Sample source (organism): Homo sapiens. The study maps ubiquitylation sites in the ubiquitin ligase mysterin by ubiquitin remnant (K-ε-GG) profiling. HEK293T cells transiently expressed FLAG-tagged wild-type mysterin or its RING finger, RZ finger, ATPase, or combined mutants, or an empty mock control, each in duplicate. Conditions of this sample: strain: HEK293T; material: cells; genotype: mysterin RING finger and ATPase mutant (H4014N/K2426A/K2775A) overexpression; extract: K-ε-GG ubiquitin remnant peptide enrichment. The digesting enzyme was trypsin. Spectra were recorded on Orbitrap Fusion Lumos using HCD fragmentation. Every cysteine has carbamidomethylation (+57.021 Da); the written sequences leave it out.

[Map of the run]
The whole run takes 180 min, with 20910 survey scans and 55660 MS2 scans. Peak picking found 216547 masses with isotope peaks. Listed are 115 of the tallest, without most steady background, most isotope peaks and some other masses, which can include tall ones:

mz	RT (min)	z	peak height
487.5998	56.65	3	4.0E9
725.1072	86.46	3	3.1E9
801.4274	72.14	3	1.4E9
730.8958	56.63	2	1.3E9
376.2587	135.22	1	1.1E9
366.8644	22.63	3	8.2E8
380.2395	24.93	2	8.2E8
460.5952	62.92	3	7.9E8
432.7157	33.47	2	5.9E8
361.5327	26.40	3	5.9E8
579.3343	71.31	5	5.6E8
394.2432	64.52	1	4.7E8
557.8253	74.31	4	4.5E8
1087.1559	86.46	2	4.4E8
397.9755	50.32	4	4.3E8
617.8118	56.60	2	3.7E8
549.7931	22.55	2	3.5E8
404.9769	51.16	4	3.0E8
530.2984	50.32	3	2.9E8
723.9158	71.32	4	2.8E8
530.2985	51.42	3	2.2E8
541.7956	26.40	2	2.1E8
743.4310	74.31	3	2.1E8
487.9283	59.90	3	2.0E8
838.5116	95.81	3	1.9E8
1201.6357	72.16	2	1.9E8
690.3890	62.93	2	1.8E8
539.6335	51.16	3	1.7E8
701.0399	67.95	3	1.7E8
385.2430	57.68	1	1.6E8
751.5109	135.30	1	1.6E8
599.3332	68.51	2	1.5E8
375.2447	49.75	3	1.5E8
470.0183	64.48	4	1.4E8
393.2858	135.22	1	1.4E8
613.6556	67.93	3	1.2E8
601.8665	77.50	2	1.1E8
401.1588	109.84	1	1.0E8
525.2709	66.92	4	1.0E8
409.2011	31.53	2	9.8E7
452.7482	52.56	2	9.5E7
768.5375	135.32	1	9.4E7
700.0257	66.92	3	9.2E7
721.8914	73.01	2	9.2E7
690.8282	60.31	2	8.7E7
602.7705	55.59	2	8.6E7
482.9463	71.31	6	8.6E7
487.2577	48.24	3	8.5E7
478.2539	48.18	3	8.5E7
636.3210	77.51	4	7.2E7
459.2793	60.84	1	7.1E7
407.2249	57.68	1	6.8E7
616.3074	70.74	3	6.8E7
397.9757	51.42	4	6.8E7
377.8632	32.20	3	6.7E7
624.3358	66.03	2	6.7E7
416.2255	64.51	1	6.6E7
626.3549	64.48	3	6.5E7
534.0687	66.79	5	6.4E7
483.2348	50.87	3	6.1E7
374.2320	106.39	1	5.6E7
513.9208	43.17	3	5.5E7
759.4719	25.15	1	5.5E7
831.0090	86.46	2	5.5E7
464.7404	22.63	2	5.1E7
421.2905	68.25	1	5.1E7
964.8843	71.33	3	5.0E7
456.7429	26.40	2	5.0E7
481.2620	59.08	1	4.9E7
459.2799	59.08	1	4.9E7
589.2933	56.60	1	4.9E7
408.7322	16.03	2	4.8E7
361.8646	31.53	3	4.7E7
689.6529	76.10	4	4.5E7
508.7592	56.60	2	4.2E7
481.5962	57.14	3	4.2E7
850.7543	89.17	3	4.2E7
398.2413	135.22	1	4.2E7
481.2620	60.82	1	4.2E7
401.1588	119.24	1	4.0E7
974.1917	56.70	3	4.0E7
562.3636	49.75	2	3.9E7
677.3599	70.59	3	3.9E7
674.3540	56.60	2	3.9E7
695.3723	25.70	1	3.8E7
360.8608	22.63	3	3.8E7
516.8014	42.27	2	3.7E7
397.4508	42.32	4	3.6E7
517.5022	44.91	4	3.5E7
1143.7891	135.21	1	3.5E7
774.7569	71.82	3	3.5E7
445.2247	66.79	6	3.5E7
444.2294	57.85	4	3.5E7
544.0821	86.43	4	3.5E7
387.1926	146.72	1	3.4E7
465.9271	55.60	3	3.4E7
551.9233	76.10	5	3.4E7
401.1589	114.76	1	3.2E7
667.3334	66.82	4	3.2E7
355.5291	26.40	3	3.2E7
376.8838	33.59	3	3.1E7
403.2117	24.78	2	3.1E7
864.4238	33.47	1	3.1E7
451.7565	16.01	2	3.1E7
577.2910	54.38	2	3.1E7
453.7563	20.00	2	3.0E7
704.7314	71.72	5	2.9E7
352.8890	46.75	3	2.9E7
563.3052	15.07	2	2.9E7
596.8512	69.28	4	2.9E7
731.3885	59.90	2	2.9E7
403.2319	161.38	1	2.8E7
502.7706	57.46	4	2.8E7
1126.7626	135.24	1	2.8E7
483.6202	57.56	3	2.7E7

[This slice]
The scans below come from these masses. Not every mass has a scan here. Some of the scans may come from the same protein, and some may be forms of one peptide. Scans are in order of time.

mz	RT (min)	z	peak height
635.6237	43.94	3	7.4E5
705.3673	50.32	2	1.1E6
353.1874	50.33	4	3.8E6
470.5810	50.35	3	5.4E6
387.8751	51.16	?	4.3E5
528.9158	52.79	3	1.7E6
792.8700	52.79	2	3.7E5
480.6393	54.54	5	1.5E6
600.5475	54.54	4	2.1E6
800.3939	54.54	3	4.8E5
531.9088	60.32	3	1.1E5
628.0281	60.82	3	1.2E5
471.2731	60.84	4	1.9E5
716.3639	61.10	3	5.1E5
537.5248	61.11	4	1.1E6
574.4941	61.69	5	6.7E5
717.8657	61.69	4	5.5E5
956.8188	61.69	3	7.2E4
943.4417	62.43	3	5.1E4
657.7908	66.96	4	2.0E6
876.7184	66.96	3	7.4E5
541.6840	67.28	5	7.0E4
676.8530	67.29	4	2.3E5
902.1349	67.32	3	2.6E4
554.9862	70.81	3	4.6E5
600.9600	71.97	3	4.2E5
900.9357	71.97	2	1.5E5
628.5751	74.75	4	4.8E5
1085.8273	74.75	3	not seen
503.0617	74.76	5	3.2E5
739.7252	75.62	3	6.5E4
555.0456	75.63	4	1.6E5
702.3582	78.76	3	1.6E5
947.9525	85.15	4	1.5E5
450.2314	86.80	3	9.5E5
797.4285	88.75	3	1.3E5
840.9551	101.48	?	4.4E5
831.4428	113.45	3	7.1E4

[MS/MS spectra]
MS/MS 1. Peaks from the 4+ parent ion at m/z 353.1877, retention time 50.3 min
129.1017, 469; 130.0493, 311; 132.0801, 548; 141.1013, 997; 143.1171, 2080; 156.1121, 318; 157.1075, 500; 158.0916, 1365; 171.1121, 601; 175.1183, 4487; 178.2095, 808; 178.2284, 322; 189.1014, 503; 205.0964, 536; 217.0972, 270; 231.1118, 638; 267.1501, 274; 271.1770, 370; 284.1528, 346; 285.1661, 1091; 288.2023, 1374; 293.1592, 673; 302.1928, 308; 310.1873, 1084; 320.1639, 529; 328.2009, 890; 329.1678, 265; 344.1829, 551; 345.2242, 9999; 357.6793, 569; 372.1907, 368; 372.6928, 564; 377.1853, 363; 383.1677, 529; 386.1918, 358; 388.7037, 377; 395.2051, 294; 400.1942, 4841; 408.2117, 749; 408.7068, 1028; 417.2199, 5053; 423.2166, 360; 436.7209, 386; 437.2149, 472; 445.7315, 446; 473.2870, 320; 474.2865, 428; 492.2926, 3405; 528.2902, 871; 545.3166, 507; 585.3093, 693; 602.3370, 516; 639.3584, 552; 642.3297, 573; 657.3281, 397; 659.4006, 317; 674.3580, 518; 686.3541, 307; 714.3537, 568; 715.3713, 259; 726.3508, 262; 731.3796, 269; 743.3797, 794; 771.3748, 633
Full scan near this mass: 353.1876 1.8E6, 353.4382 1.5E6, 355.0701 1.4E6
Interpretation: RQDK[+114.0429]EFFGLR
Certainty: 99%
Source protein: E3 ubiquitin-protein ligase RNF213 (RNF213, Q63HN8)
Fragment ions: [(175.1183, "y1"), (288.2023, "y2"), (345.2242, "y3"), (492.2926, "y4"), (639.3584, "y5"), (285.1661, "b2"), (400.1942, "b3"), (642.3297, "b4"), (771.3748, "b5"), (386.1918, "b5^2"), (157.1075, "y1-18"), (158.0916, "y1-17"), (271.1770, "y2-17"), (328.2009, "y3-17"), (383.1677, "b3-17"), (377.1853, "b5-18^2"), (743.3797, "a5"), (143.1171, "int. GL-28"), (171.1121, "int. GL"), (205.0964, "int. FG")]

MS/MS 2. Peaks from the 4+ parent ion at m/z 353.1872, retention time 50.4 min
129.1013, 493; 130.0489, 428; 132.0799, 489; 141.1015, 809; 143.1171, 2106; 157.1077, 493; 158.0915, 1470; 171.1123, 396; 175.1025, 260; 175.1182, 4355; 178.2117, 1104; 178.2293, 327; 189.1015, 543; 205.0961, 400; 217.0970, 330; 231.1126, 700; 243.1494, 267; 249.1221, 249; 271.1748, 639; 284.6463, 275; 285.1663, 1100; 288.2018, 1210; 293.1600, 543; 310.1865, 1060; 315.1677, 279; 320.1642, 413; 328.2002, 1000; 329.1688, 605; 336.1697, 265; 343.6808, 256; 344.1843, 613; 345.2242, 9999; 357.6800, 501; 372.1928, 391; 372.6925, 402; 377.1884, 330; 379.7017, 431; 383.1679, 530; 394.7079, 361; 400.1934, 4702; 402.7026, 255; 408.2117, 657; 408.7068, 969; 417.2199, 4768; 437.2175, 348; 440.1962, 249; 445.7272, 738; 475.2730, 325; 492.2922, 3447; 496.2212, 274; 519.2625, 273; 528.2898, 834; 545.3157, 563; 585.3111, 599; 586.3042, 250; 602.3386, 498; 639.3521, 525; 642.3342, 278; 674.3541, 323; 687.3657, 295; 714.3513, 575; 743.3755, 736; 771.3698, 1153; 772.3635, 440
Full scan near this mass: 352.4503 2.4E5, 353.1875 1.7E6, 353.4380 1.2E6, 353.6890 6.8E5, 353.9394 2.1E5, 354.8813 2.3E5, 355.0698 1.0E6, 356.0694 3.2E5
Same precursor as scan 1 and at about the same time. The peaks in common include that scan's b3, b4, b5, y1, y2, y3, y4 and y5.
Interpretation: RQDK[+114.0429]EFFGLR
Certainty: 99%
Source protein: E3 ubiquitin-protein ligase RNF213 (RNF213, Q63HN8)
Fragment ions: [(175.1182, "y1"), (288.2018, "y2"), (345.2242, "y3"), (492.2922, "y4"), (639.3521, "y5"), (285.1663, "b2"), (400.1934, "b3"), (642.3342, "b4"), (771.3698, "b5"), (157.1077, "y1-18"), (158.0915, "y1-17"), (271.1748, "y2-17"), (328.2002, "y3-17"), (383.1679, "b3-17"), (377.1884, "b5-18^2"), (372.1928, "a3"), (743.3755, "a5"), (143.1171, "int. GL-28"), (171.1123, "int. GL"), (205.0961, "int. FG")]

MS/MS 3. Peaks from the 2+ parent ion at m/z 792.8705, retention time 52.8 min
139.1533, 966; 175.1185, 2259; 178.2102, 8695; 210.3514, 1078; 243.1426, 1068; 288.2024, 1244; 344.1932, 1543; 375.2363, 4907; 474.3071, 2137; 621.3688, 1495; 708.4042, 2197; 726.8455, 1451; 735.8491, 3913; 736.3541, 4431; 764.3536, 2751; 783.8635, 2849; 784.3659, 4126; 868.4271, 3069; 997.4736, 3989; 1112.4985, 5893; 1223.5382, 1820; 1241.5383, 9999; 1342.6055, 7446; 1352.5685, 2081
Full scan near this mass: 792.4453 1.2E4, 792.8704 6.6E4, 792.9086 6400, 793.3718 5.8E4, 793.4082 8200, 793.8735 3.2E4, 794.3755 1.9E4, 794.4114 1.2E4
Interpretation: K[+114.0429]TEDECSFVSLR
Certainty: 99%
Source protein: E3 ubiquitin-protein ligase RNF213 (RNF213, Q63HN8)
Fragment ions: [(175.1185, "y1"), (288.2024, "y2"), (375.2363, "y3"), (474.3071, "y4"), (621.3688, "y5"), (708.4042, "y6"), (868.4271, "y7"), (997.4736, "y8"), (1112.4985, "y9"), (1241.5383, "y10"), (1342.6055, "y11"), (344.1932, "b2"), (1223.5382, "y10-18"), (783.8635, "p-18^2"), (784.3659, "p-17^2")]

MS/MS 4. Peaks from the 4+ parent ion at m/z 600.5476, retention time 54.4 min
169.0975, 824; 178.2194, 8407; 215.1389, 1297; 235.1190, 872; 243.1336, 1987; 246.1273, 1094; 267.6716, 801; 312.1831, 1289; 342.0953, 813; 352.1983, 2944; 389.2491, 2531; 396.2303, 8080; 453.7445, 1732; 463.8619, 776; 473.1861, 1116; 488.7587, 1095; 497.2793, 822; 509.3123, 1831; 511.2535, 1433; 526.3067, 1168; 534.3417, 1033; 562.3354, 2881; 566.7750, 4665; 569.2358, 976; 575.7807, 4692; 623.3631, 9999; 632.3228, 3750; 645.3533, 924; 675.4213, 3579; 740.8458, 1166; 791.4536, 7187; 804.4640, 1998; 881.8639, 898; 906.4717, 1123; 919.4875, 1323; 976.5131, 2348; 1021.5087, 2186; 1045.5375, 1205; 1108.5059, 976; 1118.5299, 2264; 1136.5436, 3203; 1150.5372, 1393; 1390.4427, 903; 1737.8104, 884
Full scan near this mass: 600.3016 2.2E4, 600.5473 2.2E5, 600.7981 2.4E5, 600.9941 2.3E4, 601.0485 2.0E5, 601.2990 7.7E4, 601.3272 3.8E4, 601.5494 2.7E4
Interpretation: TLHPLLEDGCIEDDPAPHK[+114.0429]K
Certainty: 99%
Source protein: E3 ubiquitin-protein ligase RNF213 (RNF213, Q63HN8)
Fragment ions: [(389.2491, "y2"), (526.3067, "y3"), (623.3631, "y4"), (312.1831, "y4^2"), (791.4536, "y6"), (396.2303, "y6^2"), (906.4717, "y7"), (453.7445, "y7^2"), (1021.5087, "y8"), (511.2535, "y8^2"), (1150.5372, "y9"), (575.7807, "y9^2"), (632.3228, "y10^2"), (740.8458, "y12^2"), (215.1389, "b2"), (352.1983, "b3"), (562.3354, "b5"), (675.4213, "b6"), (804.4640, "b7"), (919.4875, "b8"), (976.5131, "b9"), (488.7587, "b9^2"), (1136.5436, "b10"), (566.7750, "y9-18^2"), (1118.5299, "b10-18"), (534.3417, "a5"), (169.0975, "int. PA"), (235.1190, "int. HP"), (243.1336, "int. LE"), (473.1861, "int. IEDD")]

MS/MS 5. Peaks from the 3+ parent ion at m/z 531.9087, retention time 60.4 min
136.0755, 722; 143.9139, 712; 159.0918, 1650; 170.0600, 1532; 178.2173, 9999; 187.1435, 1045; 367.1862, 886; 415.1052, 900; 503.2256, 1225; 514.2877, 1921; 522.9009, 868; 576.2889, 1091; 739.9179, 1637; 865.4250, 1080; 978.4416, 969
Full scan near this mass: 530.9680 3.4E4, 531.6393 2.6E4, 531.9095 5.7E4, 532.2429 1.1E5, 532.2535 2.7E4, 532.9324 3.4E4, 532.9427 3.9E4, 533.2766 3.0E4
Interpretation: WDSNICELHYTR
Certainty: 60%
Source protein: E3 ubiquitin-protein ligase RNF213 (RNF213, Q63HN8), if the peptide is right
Fragment ions: [(576.2889, "y4"), (978.4416, "y7"), (136.0755, "imm. Y"), (159.0918, "imm. W")]

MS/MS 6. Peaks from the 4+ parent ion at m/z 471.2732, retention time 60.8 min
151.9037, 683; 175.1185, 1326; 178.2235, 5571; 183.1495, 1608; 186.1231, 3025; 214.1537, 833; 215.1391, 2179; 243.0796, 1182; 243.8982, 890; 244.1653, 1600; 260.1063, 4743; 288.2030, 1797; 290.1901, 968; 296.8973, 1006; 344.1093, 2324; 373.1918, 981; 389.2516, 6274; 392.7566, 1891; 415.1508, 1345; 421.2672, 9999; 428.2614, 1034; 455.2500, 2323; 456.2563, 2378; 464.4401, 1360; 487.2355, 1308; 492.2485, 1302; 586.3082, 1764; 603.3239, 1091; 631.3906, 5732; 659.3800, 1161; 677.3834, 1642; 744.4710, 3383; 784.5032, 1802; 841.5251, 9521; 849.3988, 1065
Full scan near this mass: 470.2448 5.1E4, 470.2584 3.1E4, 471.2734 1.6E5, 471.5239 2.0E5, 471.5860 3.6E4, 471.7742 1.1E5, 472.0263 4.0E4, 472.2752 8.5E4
Interpretation: MQLNVK[+114.0429]NVPLK[+114.0429]TIR
Certainty: 90%
Source protein: E3 ubiquitin-protein ligase RNF213 (RNF213, Q63HN8)
Fragment ions: [(175.1185, "y1"), (288.2030, "y2"), (389.2516, "y3"), (631.3906, "y4"), (744.4710, "y5"), (841.5251, "y6"), (421.2672, "y6^2"), (260.1063, "b2"), (373.1918, "b3"), (487.2355, "b4"), (586.3082, "b5"), (186.1231, "y3-18^2"), (243.0796, "b2-17"), (215.1391, "int. TI"), (456.2563, "int. NVK[+114.0429]")]

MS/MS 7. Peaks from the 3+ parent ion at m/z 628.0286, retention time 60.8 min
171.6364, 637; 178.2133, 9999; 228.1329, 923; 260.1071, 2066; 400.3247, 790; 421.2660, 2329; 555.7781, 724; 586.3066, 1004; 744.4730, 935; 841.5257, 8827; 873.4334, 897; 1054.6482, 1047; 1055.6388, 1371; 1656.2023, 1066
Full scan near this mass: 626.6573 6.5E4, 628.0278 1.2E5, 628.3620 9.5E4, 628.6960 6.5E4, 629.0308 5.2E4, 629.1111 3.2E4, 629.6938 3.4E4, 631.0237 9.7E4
Interpretation: MQLNVK[+114.0429]NVPLK[+114.0429]TIR
Certainty: 40%
Source protein: E3 ubiquitin-protein ligase RNF213 (RNF213, Q63HN8), if the peptide is right
Fragment ions: [(744.4730, "y5"), (841.5257, "y6"), (421.2660, "y6^2"), (1054.6482, "y8"), (260.1071, "b2"), (586.3066, "b5"), (228.1329, "int. LN")]

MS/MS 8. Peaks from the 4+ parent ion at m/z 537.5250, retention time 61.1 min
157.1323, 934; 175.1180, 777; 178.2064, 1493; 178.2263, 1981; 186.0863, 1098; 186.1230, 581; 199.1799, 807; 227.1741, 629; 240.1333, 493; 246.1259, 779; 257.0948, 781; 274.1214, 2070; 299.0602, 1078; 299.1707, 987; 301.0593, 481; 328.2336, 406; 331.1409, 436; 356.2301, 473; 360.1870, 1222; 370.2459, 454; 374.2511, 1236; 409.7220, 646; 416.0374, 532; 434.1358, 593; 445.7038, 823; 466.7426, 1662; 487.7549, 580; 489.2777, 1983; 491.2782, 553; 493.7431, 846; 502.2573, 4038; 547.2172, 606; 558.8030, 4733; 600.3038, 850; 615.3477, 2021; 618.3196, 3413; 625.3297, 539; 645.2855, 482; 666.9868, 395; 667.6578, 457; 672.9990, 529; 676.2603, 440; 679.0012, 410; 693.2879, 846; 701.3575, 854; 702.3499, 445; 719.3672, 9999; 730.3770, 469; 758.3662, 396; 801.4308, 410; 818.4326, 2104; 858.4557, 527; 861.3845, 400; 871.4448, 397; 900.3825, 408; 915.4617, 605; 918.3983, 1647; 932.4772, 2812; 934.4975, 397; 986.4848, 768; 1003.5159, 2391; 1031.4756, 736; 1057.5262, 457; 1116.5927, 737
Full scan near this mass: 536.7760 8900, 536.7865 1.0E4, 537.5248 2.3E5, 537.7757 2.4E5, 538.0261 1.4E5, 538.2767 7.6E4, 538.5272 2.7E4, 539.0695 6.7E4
Interpretation: LCGTDEK[+114.0429]ILANVTEDAKR
Certainty: 99%
Source protein: E3 ubiquitin-protein ligase RNF213 (RNF213, Q63HN8)
Fragment ions: [(175.1180, "y1"), (374.2511, "y3"), (489.2777, "y4"), (618.3196, "y5"), (719.3672, "y6"), (360.1870, "y6^2"), (818.4326, "y7"), (409.7220, "y7^2"), (932.4772, "y8"), (466.7426, "y8^2"), (1003.5159, "y9"), (502.2573, "y9^2"), (1116.5927, "y10"), (558.8030, "y10^2"), (615.3477, "y11^2"), (491.2782, "y12^3"), (858.4557, "y14^2"), (625.3297, "y16^3"), (274.1214, "b2"), (331.1409, "b3"), (547.2172, "b5"), (676.2603, "b6"), (918.3983, "b7"), (1031.4756, "b8"), (600.3038, "y5-18"), (701.3575, "y6-18"), (986.4848, "y9-17"), (493.7431, "y9-17^2"), (900.3825, "b7-18"), (246.1259, "a2"), (186.0863, "int. AN"), (199.1799, "int. IL-28"), (227.1741, "int. IL"), (299.1707, "int. LAN"), (328.2336, "int. K[+114.0429]I-28"), (356.2301, "int. K[+114.0429]I"), (434.1358, "int. CGTD")]

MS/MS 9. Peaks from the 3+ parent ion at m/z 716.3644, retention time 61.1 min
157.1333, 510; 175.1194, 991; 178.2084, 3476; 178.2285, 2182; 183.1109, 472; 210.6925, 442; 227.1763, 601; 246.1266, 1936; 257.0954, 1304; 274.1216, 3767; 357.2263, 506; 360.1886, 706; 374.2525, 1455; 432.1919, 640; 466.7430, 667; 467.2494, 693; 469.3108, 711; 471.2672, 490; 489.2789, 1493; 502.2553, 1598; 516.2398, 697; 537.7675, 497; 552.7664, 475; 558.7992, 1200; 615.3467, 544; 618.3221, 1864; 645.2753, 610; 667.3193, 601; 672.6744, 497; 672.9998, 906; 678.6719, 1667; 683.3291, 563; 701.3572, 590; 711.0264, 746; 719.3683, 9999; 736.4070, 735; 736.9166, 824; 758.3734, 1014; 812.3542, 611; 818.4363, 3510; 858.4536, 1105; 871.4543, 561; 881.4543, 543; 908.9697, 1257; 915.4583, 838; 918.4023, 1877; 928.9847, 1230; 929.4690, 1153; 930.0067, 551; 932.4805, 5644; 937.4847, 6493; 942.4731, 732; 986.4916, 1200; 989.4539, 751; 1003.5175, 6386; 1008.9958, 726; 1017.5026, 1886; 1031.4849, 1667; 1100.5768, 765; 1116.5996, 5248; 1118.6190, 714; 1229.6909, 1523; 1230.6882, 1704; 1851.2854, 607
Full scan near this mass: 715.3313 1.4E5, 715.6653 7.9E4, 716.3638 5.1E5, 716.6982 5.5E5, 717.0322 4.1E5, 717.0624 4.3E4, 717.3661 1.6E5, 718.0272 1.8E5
The same neutral mass as scan 8, in a different charge state and at about the same time. The peaks in common include that scan's y7, y8, y8^2, y9, y10, y10^2, y11^2 and y14^2.
Interpretation: LCGTDEK[+114.0429]ILANVTEDAKR
Certainty: 99%
Source protein: E3 ubiquitin-protein ligase RNF213 (RNF213, Q63HN8)
Fragment ions: [(175.1194, "y1"), (374.2525, "y3"), (489.2789, "y4"), (618.3221, "y5"), (719.3683, "y6"), (360.1886, "y6^2"), (818.4363, "y7"), (932.4805, "y8"), (466.7430, "y8^2"), (1003.5175, "y9"), (1116.5996, "y10"), (558.7992, "y10^2"), (1229.6909, "y11"), (615.3467, "y11^2"), (736.4070, "y12^2"), (858.4536, "y14^2"), (908.9697, "y15^2"), (937.4847, "y16^2"), (1017.5026, "y17^2"), (678.6719, "y17^3"), (274.1216, "b2"), (432.1919, "b4"), (918.4023, "b7"), (1031.4849, "b8"), (516.2398, "b8^2"), (357.2263, "y3-17"), (471.2672, "y4-18"), (701.3572, "y6-18"), (915.4583, "y8-17"), (986.4916, "y9-17"), (1008.9958, "y17-17^2"), (246.1266, "a2"), (227.1763, "int. IL"), (469.3108, "int. K[+114.0429]IL"), (467.2494, "y8^2 isotope"), (1230.6882, "y11 isotope")]

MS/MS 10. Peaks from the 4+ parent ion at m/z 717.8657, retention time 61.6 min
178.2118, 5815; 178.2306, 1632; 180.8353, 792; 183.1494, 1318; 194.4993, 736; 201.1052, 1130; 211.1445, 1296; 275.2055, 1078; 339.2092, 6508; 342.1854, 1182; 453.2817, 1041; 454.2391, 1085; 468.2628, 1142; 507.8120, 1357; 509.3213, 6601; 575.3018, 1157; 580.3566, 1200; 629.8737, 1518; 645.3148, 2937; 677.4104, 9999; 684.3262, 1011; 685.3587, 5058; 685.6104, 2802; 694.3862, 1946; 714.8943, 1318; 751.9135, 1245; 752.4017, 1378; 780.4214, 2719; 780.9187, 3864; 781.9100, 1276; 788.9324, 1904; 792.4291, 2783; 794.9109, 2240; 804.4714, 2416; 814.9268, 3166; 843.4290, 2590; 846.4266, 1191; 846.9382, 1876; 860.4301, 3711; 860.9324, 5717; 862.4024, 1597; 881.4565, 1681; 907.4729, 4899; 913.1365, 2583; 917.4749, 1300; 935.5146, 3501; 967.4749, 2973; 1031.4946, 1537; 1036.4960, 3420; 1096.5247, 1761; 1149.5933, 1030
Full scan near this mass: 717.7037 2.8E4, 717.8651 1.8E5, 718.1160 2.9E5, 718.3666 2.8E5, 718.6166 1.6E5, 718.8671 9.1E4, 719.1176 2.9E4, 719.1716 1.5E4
Interpretation: MPLK[+114.0429]TLHPLLEDGCIEDDPAPHKK
Certainty: 99%
Source protein: E3 ubiquitin-protein ligase RNF213 (RNF213, Q63HN8)
Fragment ions: [(275.2055, "y2"), (509.3213, "y4"), (580.3566, "y5"), (677.4104, "y6"), (339.2092, "y6^2"), (792.4291, "y7"), (907.4729, "y8"), (454.2391, "y8^2"), (1036.4960, "y9"), (1149.5933, "y10"), (575.3018, "y10^2"), (862.4024, "y15^2"), (967.4749, "y17^2"), (645.3148, "y17^3"), (913.1365, "y23^3"), (342.1854, "b3"), (685.3587, "b5"), (935.5146, "b7"), (468.2628, "b7^2"), (629.8737, "b10^2"), (694.3862, "b11^2"), (751.9135, "b12^2"), (780.4214, "b13^2"), (860.4301, "b14^2"), (1096.5247, "b18^2"), (201.1052, "a2"), (183.1494, "int. PL-28"), (211.1445, "int. PL"), (453.2817, "int. PLK[+114.0429]"), (804.4714, "int. PLK[+114.0429]TLH"), (780.9187, "b13^2 isotope"), (860.9324, "b14^2 isotope")]

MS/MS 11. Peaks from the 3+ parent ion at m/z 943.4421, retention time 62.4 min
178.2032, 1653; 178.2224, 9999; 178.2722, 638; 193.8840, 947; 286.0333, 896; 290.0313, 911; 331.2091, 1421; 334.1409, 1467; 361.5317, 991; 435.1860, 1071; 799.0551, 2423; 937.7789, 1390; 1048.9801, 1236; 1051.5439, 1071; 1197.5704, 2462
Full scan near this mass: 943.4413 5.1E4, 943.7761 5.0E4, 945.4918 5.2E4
Interpretation: DFATPSLHTSDQSPGK[+114.0429]HMVTMDGVR
Certainty: 60%
Source protein: E3 ubiquitin-protein ligase RNF213 (RNF213, Q63HN8), if the peptide is right
Fragment ions: [(331.2091, "y3"), (1048.9801, "y18^2"), (1197.5704, "y21^2"), (334.1409, "b3"), (435.1860, "b4"), (937.7789, "p-17^3")]

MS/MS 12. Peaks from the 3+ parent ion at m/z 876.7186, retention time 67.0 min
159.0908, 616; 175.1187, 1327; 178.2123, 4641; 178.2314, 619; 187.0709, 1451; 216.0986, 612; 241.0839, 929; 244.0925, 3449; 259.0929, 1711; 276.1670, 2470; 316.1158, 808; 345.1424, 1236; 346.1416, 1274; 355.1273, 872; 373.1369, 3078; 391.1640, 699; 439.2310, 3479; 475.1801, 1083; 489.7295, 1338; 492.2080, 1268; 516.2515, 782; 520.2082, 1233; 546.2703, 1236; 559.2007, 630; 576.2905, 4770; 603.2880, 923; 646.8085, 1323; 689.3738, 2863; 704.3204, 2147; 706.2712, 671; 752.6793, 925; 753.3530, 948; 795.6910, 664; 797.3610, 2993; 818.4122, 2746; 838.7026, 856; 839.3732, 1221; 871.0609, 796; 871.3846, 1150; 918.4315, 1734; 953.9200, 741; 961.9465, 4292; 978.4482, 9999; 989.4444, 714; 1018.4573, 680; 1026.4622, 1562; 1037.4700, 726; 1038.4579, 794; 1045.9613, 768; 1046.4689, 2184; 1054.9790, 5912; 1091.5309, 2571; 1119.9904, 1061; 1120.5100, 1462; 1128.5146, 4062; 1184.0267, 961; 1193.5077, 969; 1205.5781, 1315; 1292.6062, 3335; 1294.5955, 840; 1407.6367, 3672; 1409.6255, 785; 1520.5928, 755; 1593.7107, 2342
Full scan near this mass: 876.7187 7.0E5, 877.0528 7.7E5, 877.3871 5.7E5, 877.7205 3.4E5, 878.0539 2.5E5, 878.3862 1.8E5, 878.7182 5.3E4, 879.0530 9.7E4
Interpretation: GGEEFGESK[+114.0429]WDSNICELHYTR
Certainty: 99%
Source protein: E3 ubiquitin-protein ligase RNF213 (RNF213, Q63HN8)
Fragment ions: [(175.1187, "y1"), (276.1670, "y2"), (439.2310, "y3"), (576.2905, "y4"), (689.3738, "y5"), (818.4122, "y6"), (978.4482, "y7"), (489.7295, "y7^2"), (1091.5309, "y8"), (546.2703, "y8^2"), (1205.5781, "y9"), (603.2880, "y9^2"), (1292.6062, "y10"), (646.8085, "y10^2"), (1407.6367, "y11"), (704.3204, "y11^2"), (1593.7107, "y12"), (797.3610, "y12^2"), (918.4315, "y13^2"), (961.9465, "y14^2"), (1026.4622, "y15^2"), (1054.9790, "y16^2"), (1128.5146, "y17^2"), (795.6910, "y18^3"), (838.7026, "y19^3"), (244.0925, "b3"), (373.1369, "b4"), (520.2082, "b5"), (706.2712, "b7"), (1046.4689, "y16-17^2"), (1119.9904, "y17-17^2"), (1184.0267, "y18-18^2"), (355.1273, "b4-18"), (1520.5928, "b13-17"), (216.0986, "a3"), (345.1424, "a4"), (492.2080, "a5"), (187.0709, "int. GE"), (241.0839, "int. EE-18"), (259.0929, "int. EE"), (316.1158, "int. GEE"), (516.2515, "int. ICEL"), (159.0908, "imm. W")]

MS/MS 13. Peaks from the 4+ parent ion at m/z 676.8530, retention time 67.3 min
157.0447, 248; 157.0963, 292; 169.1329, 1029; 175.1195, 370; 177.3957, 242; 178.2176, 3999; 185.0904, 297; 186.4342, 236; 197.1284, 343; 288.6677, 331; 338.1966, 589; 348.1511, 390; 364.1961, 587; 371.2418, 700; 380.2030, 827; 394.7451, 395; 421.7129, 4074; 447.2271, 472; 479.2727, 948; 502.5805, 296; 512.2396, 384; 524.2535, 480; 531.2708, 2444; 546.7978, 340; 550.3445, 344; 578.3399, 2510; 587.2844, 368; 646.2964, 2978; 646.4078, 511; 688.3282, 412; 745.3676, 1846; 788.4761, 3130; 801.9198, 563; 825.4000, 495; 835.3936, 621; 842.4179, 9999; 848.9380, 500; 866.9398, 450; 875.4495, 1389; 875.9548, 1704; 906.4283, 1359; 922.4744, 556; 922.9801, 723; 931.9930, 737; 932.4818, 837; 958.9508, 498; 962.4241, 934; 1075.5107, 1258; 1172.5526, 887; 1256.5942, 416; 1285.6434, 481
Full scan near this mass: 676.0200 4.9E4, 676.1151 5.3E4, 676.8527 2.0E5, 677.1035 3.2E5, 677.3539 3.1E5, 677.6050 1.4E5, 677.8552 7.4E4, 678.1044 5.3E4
Interpretation: K[+114.0429]HVVPLPDGK[+114.0429]STDFLPVDCPVR
Certainty: 85%
Source protein: E3 ubiquitin-protein ligase RNF213 (RNF213, Q63HN8)
Fragment ions: [(175.1195, "y1"), (371.2418, "y3"), (531.2708, "y4"), (646.2964, "y5"), (745.3676, "y6"), (842.4179, "y7"), (421.7129, "y7^2"), (958.9508, "y16^2"), (380.2030, "b2"), (479.2727, "b3"), (578.3399, "b4"), (338.1966, "b5^2"), (788.4761, "b6"), (394.7451, "b6^2"), (801.9198, "b13^2"), (875.4495, "b14^2"), (931.9930, "b15^2"), (825.4000, "y7-17"), (866.9398, "b14-17^2"), (922.9801, "b15-18^2"), (550.3445, "a4"), (169.1329, "int. VP-28"), (197.1284, "int. VP"), (875.9548, "b14^2 isotope")]

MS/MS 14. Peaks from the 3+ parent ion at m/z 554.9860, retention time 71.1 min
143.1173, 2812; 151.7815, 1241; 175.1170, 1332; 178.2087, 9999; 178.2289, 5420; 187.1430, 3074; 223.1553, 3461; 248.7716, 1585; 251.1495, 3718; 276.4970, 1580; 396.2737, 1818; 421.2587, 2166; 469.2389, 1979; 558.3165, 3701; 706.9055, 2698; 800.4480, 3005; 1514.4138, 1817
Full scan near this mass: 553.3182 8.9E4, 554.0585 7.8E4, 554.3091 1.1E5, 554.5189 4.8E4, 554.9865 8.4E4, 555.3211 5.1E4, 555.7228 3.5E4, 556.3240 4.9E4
Interpretation: HLLTLADVK[+114.0429]HVFR
Certainty: 90%
Source protein: E3 ubiquitin-protein ligase RNF213 (RNF213, Q63HN8)
Fragment ions: [(175.1170, "y1"), (421.2587, "y3"), (558.3165, "y4"), (800.4480, "y5"), (706.9055, "y11^2"), (251.1495, "b2"), (223.1553, "a2")]

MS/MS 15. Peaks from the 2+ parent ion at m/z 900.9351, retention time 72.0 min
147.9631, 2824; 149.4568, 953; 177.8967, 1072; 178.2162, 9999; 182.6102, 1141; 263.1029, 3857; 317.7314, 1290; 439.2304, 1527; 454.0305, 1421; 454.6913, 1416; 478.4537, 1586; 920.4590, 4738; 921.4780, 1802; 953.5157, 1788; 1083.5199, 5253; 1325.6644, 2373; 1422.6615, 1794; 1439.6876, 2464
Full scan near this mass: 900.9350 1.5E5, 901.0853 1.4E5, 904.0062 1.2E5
Interpretation: DFVNK[+114.0429]YTDLDSELK
Certainty: 90%
Source protein: E3 ubiquitin-protein ligase RNF213 (RNF213, Q63HN8)
Fragment ions: [(920.4590, "y8"), (1083.5199, "y9"), (1325.6644, "y10"), (1439.6876, "y11"), (263.1029, "b2"), (1422.6615, "y11-17")]

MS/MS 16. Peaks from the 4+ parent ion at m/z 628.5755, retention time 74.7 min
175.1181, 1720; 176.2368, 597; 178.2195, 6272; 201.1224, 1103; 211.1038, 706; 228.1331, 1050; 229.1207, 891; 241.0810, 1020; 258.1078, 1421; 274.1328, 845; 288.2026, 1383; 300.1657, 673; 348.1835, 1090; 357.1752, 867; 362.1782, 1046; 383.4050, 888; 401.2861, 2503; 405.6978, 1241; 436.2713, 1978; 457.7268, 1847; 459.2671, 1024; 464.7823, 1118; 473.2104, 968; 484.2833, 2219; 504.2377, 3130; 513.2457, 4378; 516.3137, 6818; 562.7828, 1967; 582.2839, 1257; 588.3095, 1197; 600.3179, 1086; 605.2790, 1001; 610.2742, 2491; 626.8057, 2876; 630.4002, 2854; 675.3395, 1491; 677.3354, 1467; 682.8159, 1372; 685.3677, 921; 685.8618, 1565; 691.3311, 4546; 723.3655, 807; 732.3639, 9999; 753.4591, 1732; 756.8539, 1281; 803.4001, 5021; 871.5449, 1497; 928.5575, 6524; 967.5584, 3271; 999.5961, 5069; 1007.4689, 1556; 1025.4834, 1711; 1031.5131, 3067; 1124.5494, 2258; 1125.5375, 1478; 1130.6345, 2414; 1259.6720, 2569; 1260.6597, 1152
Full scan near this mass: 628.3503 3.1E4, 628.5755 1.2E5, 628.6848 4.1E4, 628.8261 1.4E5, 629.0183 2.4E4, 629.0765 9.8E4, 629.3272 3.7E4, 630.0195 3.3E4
Interpretation: ATHYHLSSQVQEMAGK[+114.0429]IDLLR
Certainty: 99%
Source protein: E3 ubiquitin-protein ligase RNF213 (RNF213, Q63HN8)
Fragment ions: [(175.1181, "y1"), (288.2026, "y2"), (401.2861, "y3"), (516.3137, "y4"), (871.5449, "y6"), (436.2713, "y6^2"), (928.5575, "y7"), (464.7823, "y7^2"), (999.5961, "y8"), (1130.6345, "y9"), (1259.6720, "y10"), (473.2104, "b4"), (610.2742, "b5"), (723.3655, "b6"), (362.1782, "b6^2"), (405.6978, "b7^2"), (1025.4834, "b9"), (513.2457, "b9^2"), (1124.5494, "b10"), (562.7828, "b10^2"), (626.8057, "b11^2"), (691.3311, "b12^2"), (756.8539, "b13^2"), (685.3677, "y11-18^2"), (685.8618, "y11-17^2"), (1007.4689, "b9-18"), (504.2377, "b9-18^2"), (682.8159, "b12-17^2"), (201.1224, "int. LS"), (228.1331, "int. QV"), (258.1078, "int. QE"), (300.1657, "int. GK[+114.0429]"), (357.1752, "int. VQE")]

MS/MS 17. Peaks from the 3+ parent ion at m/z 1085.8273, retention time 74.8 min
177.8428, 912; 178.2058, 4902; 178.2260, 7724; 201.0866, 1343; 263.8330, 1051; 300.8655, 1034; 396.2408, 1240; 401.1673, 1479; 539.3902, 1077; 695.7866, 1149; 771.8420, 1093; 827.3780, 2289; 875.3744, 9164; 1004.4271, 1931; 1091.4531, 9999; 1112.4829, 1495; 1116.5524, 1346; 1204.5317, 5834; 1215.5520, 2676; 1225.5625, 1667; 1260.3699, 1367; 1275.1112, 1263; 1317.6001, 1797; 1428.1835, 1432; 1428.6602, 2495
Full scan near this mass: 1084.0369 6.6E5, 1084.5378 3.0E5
Interpretation: EAAEPLSEPK[+114.0429]EDQEAAELLSEPEEESER
Certainty: 90%
Source protein: E3 ubiquitin-protein ligase RNF213 (RNF213, Q63HN8)
Fragment ions: [(875.3744, "y7"), (1004.4271, "y8"), (1091.4531, "y9"), (1204.5317, "y10"), (1317.6001, "y11"), (201.0866, "b2"), (401.1673, "b4"), (827.3780, "b8"), (1428.6602, "y12-18")]

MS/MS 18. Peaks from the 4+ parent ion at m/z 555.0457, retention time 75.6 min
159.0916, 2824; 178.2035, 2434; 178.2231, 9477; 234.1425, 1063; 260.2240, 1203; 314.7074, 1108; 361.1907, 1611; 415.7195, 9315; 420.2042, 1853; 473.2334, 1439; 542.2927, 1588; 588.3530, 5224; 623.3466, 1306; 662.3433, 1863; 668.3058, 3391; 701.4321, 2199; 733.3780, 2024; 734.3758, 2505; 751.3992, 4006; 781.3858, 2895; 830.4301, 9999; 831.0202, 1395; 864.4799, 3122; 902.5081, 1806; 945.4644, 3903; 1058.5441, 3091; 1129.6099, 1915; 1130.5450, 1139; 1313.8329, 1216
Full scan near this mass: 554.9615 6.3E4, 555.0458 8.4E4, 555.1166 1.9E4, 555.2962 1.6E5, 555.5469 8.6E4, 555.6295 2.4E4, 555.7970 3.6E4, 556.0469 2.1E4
Interpretation: KVGFVGISNWALDPAK[+114.0429]MNR
Certainty: 99%
Source protein: E3 ubiquitin-protein ligase RNF213 (RNF213, Q63HN8)
Fragment ions: [(420.2042, "y3"), (662.3433, "y4"), (733.3780, "y5"), (830.4301, "y6"), (415.7195, "y6^2"), (945.4644, "y7"), (473.2334, "y7^2"), (1058.5441, "y8"), (588.3530, "b6"), (701.4321, "b7"), (902.5081, "b9"), (361.1907, "int. GFVG"), (159.0916, "imm. W")]

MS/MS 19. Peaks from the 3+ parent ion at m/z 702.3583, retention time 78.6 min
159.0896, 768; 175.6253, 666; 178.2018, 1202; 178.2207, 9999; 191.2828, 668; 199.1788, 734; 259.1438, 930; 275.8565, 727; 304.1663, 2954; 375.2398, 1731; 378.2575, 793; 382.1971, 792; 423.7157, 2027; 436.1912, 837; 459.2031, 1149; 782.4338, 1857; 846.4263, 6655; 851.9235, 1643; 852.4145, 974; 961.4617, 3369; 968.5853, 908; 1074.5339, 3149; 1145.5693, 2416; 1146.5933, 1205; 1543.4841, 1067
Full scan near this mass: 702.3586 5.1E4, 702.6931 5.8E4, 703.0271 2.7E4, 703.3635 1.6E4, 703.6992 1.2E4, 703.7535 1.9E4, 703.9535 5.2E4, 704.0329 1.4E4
Interpretation: VGFVGISNWALDPAK[+114.0429]M[+15.9949]NR
Certainty: 90%
Source protein: E3 ubiquitin-protein ligase RNF213 (RNF213, Q63HN8)
Fragment ions: [(436.1912, "y3"), (846.4263, "y6"), (423.7157, "y6^2"), (961.4617, "y7"), (1074.5339, "y8"), (1145.5693, "y9"), (851.9235, "y14^2"), (304.1663, "b3"), (159.0896, "imm. W")]

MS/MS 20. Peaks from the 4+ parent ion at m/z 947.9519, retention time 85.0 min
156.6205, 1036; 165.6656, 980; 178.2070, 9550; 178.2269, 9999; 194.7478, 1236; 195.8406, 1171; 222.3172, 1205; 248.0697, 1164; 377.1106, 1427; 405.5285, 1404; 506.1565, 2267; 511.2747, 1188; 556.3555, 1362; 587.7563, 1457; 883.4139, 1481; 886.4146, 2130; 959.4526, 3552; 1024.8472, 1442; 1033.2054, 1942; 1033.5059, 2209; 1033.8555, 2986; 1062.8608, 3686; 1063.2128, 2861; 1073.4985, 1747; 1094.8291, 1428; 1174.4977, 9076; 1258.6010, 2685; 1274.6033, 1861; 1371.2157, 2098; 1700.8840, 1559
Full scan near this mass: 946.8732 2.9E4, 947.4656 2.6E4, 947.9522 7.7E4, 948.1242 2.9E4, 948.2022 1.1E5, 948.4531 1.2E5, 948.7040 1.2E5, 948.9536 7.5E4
Interpretation: CSEEVSPMQLIK[+114.0429]QNIFGPSQKVPGGEQEDAESR
Certainty: 55%
Next best: CSEEVSPMQLIKQNIFGPSQK[+114.0429]VPGGEQEDAESR 5%
Source protein: E3 ubiquitin-protein ligase RNF213 (RNF213, Q63HN8), if the peptide is right
Fragment ions for the leading candidate: [(1174.4977, "y11"), (587.7563, "y11^2"), (959.4526, "y18^2"), (1371.2157, "y24^2"), (248.0697, "b2"), (377.1106, "b3"), (506.1565, "b4"), (1258.6010, "b21^2")]

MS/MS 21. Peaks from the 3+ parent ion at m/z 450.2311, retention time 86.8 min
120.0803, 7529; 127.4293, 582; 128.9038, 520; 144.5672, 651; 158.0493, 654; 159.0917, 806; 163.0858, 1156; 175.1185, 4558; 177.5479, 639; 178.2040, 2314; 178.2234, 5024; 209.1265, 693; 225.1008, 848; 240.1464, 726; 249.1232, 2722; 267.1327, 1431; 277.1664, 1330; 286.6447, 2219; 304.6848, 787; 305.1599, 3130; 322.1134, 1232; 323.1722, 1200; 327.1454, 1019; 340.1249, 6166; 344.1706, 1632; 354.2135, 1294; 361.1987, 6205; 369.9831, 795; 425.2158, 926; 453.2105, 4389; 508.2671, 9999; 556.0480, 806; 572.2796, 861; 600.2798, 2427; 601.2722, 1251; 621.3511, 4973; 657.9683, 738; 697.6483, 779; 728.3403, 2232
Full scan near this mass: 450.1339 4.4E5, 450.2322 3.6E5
Interpretation: DSHIFQLFWR
Certainty: 99%
Source protein: E3 ubiquitin-protein ligase RNF213 (RNF213, Q63HN8)
Fragment ions: [(175.1185, "y1"), (361.1987, "y2"), (508.2671, "y3"), (621.3511, "y4"), (340.1249, "b3"), (453.2105, "b4"), (600.2798, "b5"), (728.3403, "b6"), (344.1706, "y2-17"), (322.1134, "b3-18"), (425.2158, "a4"), (572.2796, "a5"), (120.0803, "imm. F"), (159.0917, "imm. W")]

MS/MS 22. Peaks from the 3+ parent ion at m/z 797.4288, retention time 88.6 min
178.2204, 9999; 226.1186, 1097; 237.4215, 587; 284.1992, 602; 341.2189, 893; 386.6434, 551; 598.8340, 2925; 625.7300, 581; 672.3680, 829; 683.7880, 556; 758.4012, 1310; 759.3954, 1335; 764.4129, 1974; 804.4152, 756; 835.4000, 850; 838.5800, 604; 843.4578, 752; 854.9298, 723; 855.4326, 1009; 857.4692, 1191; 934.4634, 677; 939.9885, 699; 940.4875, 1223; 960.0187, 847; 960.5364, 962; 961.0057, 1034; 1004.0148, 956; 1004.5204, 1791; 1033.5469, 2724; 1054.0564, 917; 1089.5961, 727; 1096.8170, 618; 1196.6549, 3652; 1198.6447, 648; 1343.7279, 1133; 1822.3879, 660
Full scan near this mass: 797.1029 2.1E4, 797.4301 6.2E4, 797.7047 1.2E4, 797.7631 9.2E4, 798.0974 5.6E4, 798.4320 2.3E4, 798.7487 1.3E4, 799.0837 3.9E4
Interpretation: VPQFSFLDIFPK[+114.0429]VTCRPPK
Certainty: 90%
Source protein: E3 ubiquitin-protein ligase RNF213 (RNF213, Q63HN8)
Fragment ions: [(341.2189, "y3"), (758.4012, "y6"), (857.4692, "y7"), (1196.6549, "y9"), (598.8340, "y9^2"), (1343.7279, "y10"), (672.3680, "y10^2"), (960.0187, "y15^2"), (1033.5469, "y16^2"), (934.4634, "b8")]

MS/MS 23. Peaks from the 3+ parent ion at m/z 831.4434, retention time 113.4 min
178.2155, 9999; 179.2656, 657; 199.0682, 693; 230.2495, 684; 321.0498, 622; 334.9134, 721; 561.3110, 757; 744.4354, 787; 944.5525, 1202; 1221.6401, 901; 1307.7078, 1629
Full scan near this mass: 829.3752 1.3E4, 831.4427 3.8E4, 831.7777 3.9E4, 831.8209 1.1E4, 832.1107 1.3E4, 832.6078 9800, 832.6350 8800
Interpretation: VM[+15.9949]EELPLMLLSEFSLVDK[+114.0429]LR
Certainty: 30%
Next best: VMEELPLM[+15.9949]LLSEFSLVDK[+114.0429]LR 30%
Source protein: E3 ubiquitin-protein ligase RNF213 (RNF213, Q63HN8), if the peptide is right
Fragment ions for the leading candidate: [(744.4354, "y5"), (944.5525, "y7"), (1307.7078, "y10")]

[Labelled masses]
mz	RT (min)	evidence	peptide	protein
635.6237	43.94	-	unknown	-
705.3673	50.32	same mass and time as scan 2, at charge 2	RQDK[+114.0429]EFFGLR	RNF213
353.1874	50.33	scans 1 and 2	RQDK[+114.0429]EFFGLR	RNF213
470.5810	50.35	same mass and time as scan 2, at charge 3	RQDK[+114.0429]EFFGLR	RNF213
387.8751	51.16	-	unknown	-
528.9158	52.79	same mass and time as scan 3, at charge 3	K[+114.0429]TEDECSFVSLR	RNF213
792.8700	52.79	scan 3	K[+114.0429]TEDECSFVSLR	RNF213
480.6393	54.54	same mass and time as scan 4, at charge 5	TLHPLLEDGCIEDDPAPHK[+114.0429]K	RNF213
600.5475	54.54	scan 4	TLHPLLEDGCIEDDPAPHK[+114.0429]K	RNF213
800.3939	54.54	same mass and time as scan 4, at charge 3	TLHPLLEDGCIEDDPAPHK[+114.0429]K	RNF213
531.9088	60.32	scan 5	WDSNICELHYTR (uncertain)	RNF213, if the peptide is right
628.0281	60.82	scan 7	MQLNVK[+114.0429]NVPLK[+114.0429]TIR (only a guess)	RNF213, if the peptide is right
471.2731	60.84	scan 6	MQLNVK[+114.0429]NVPLK[+114.0429]TIR	RNF213
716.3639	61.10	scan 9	LCGTDEK[+114.0429]ILANVTEDAKR	RNF213
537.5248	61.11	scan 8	LCGTDEK[+114.0429]ILANVTEDAKR	RNF213
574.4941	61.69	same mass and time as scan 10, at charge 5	MPLK[+114.0429]TLHPLLEDGCIEDDPAPHKK	RNF213
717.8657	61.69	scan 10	MPLK[+114.0429]TLHPLLEDGCIEDDPAPHKK	RNF213
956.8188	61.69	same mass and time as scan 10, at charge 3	MPLK[+114.0429]TLHPLLEDGCIEDDPAPHKK	RNF213
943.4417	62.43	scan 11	DFATPSLHTSDQSPGK[+114.0429]HMVTMDGVR (uncertain)	RNF213, if the peptide is right
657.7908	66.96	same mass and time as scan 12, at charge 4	GGEEFGESK[+114.0429]WDSNICELHYTR	RNF213
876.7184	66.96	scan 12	GGEEFGESK[+114.0429]WDSNICELHYTR	RNF213
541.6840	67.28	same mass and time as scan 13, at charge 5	K[+114.0429]HVVPLPDGK[+114.0429]STDFLPVDCPVR	RNF213
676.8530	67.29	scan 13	K[+114.0429]HVVPLPDGK[+114.0429]STDFLPVDCPVR	RNF213
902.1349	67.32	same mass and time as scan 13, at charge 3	K[+114.0429]HVVPLPDGK[+114.0429]STDFLPVDCPVR	RNF213
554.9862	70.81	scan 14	HLLTLADVK[+114.0429]HVFR	RNF213
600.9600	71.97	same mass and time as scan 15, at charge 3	DFVNK[+114.0429]YTDLDSELK	RNF213
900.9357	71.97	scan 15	DFVNK[+114.0429]YTDLDSELK	RNF213
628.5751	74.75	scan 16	ATHYHLSSQVQEMAGK[+114.0429]IDLLR	RNF213
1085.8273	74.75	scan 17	EAAEPLSEPK[+114.0429]EDQEAAELLSEPEEESER	RNF213
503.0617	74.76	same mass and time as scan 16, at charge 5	ATHYHLSSQVQEMAGK[+114.0429]IDLLR	RNF213
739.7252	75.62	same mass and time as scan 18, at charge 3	KVGFVGISNWALDPAK[+114.0429]MNR	RNF213
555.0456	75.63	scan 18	KVGFVGISNWALDPAK[+114.0429]MNR	RNF213
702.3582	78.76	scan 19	VGFVGISNWALDPAK[+114.0429]M[+15.9949]NR	RNF213
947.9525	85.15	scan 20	CSEEVSPMQLIK[+114.0429]QNIFGPSQKVPGGEQEDAESR (uncertain)	RNF213, if the peptide is right
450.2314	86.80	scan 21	DSHIFQLFWR	RNF213
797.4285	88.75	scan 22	VPQFSFLDIFPK[+114.0429]VTCRPPK	RNF213
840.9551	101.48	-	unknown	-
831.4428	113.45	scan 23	VM[+15.9949]EELPLMLLSEFSLVDK[+114.0429]LR (only a guess)	RNF213, if the peptide is right

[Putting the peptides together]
- Scans 1, 2, 3, 4, 6, 8, 9, 10, 12, 13, 14, 15, 16, 17, 18, 19, 21 and 22: 16 peptides of E3 ubiquitin-protein ligase RNF213 (RNF213, Q63HN8). These scans cover residues 404-424, 596-617, 1050-1080, 1208-1266, 1309-1322, 2011-2024, 2118-2136, 2628-2639, 2855-2896 and 2945-2954 of its 5207 residues. Scans 5, 7, 11, 20 and 23 may belong here too.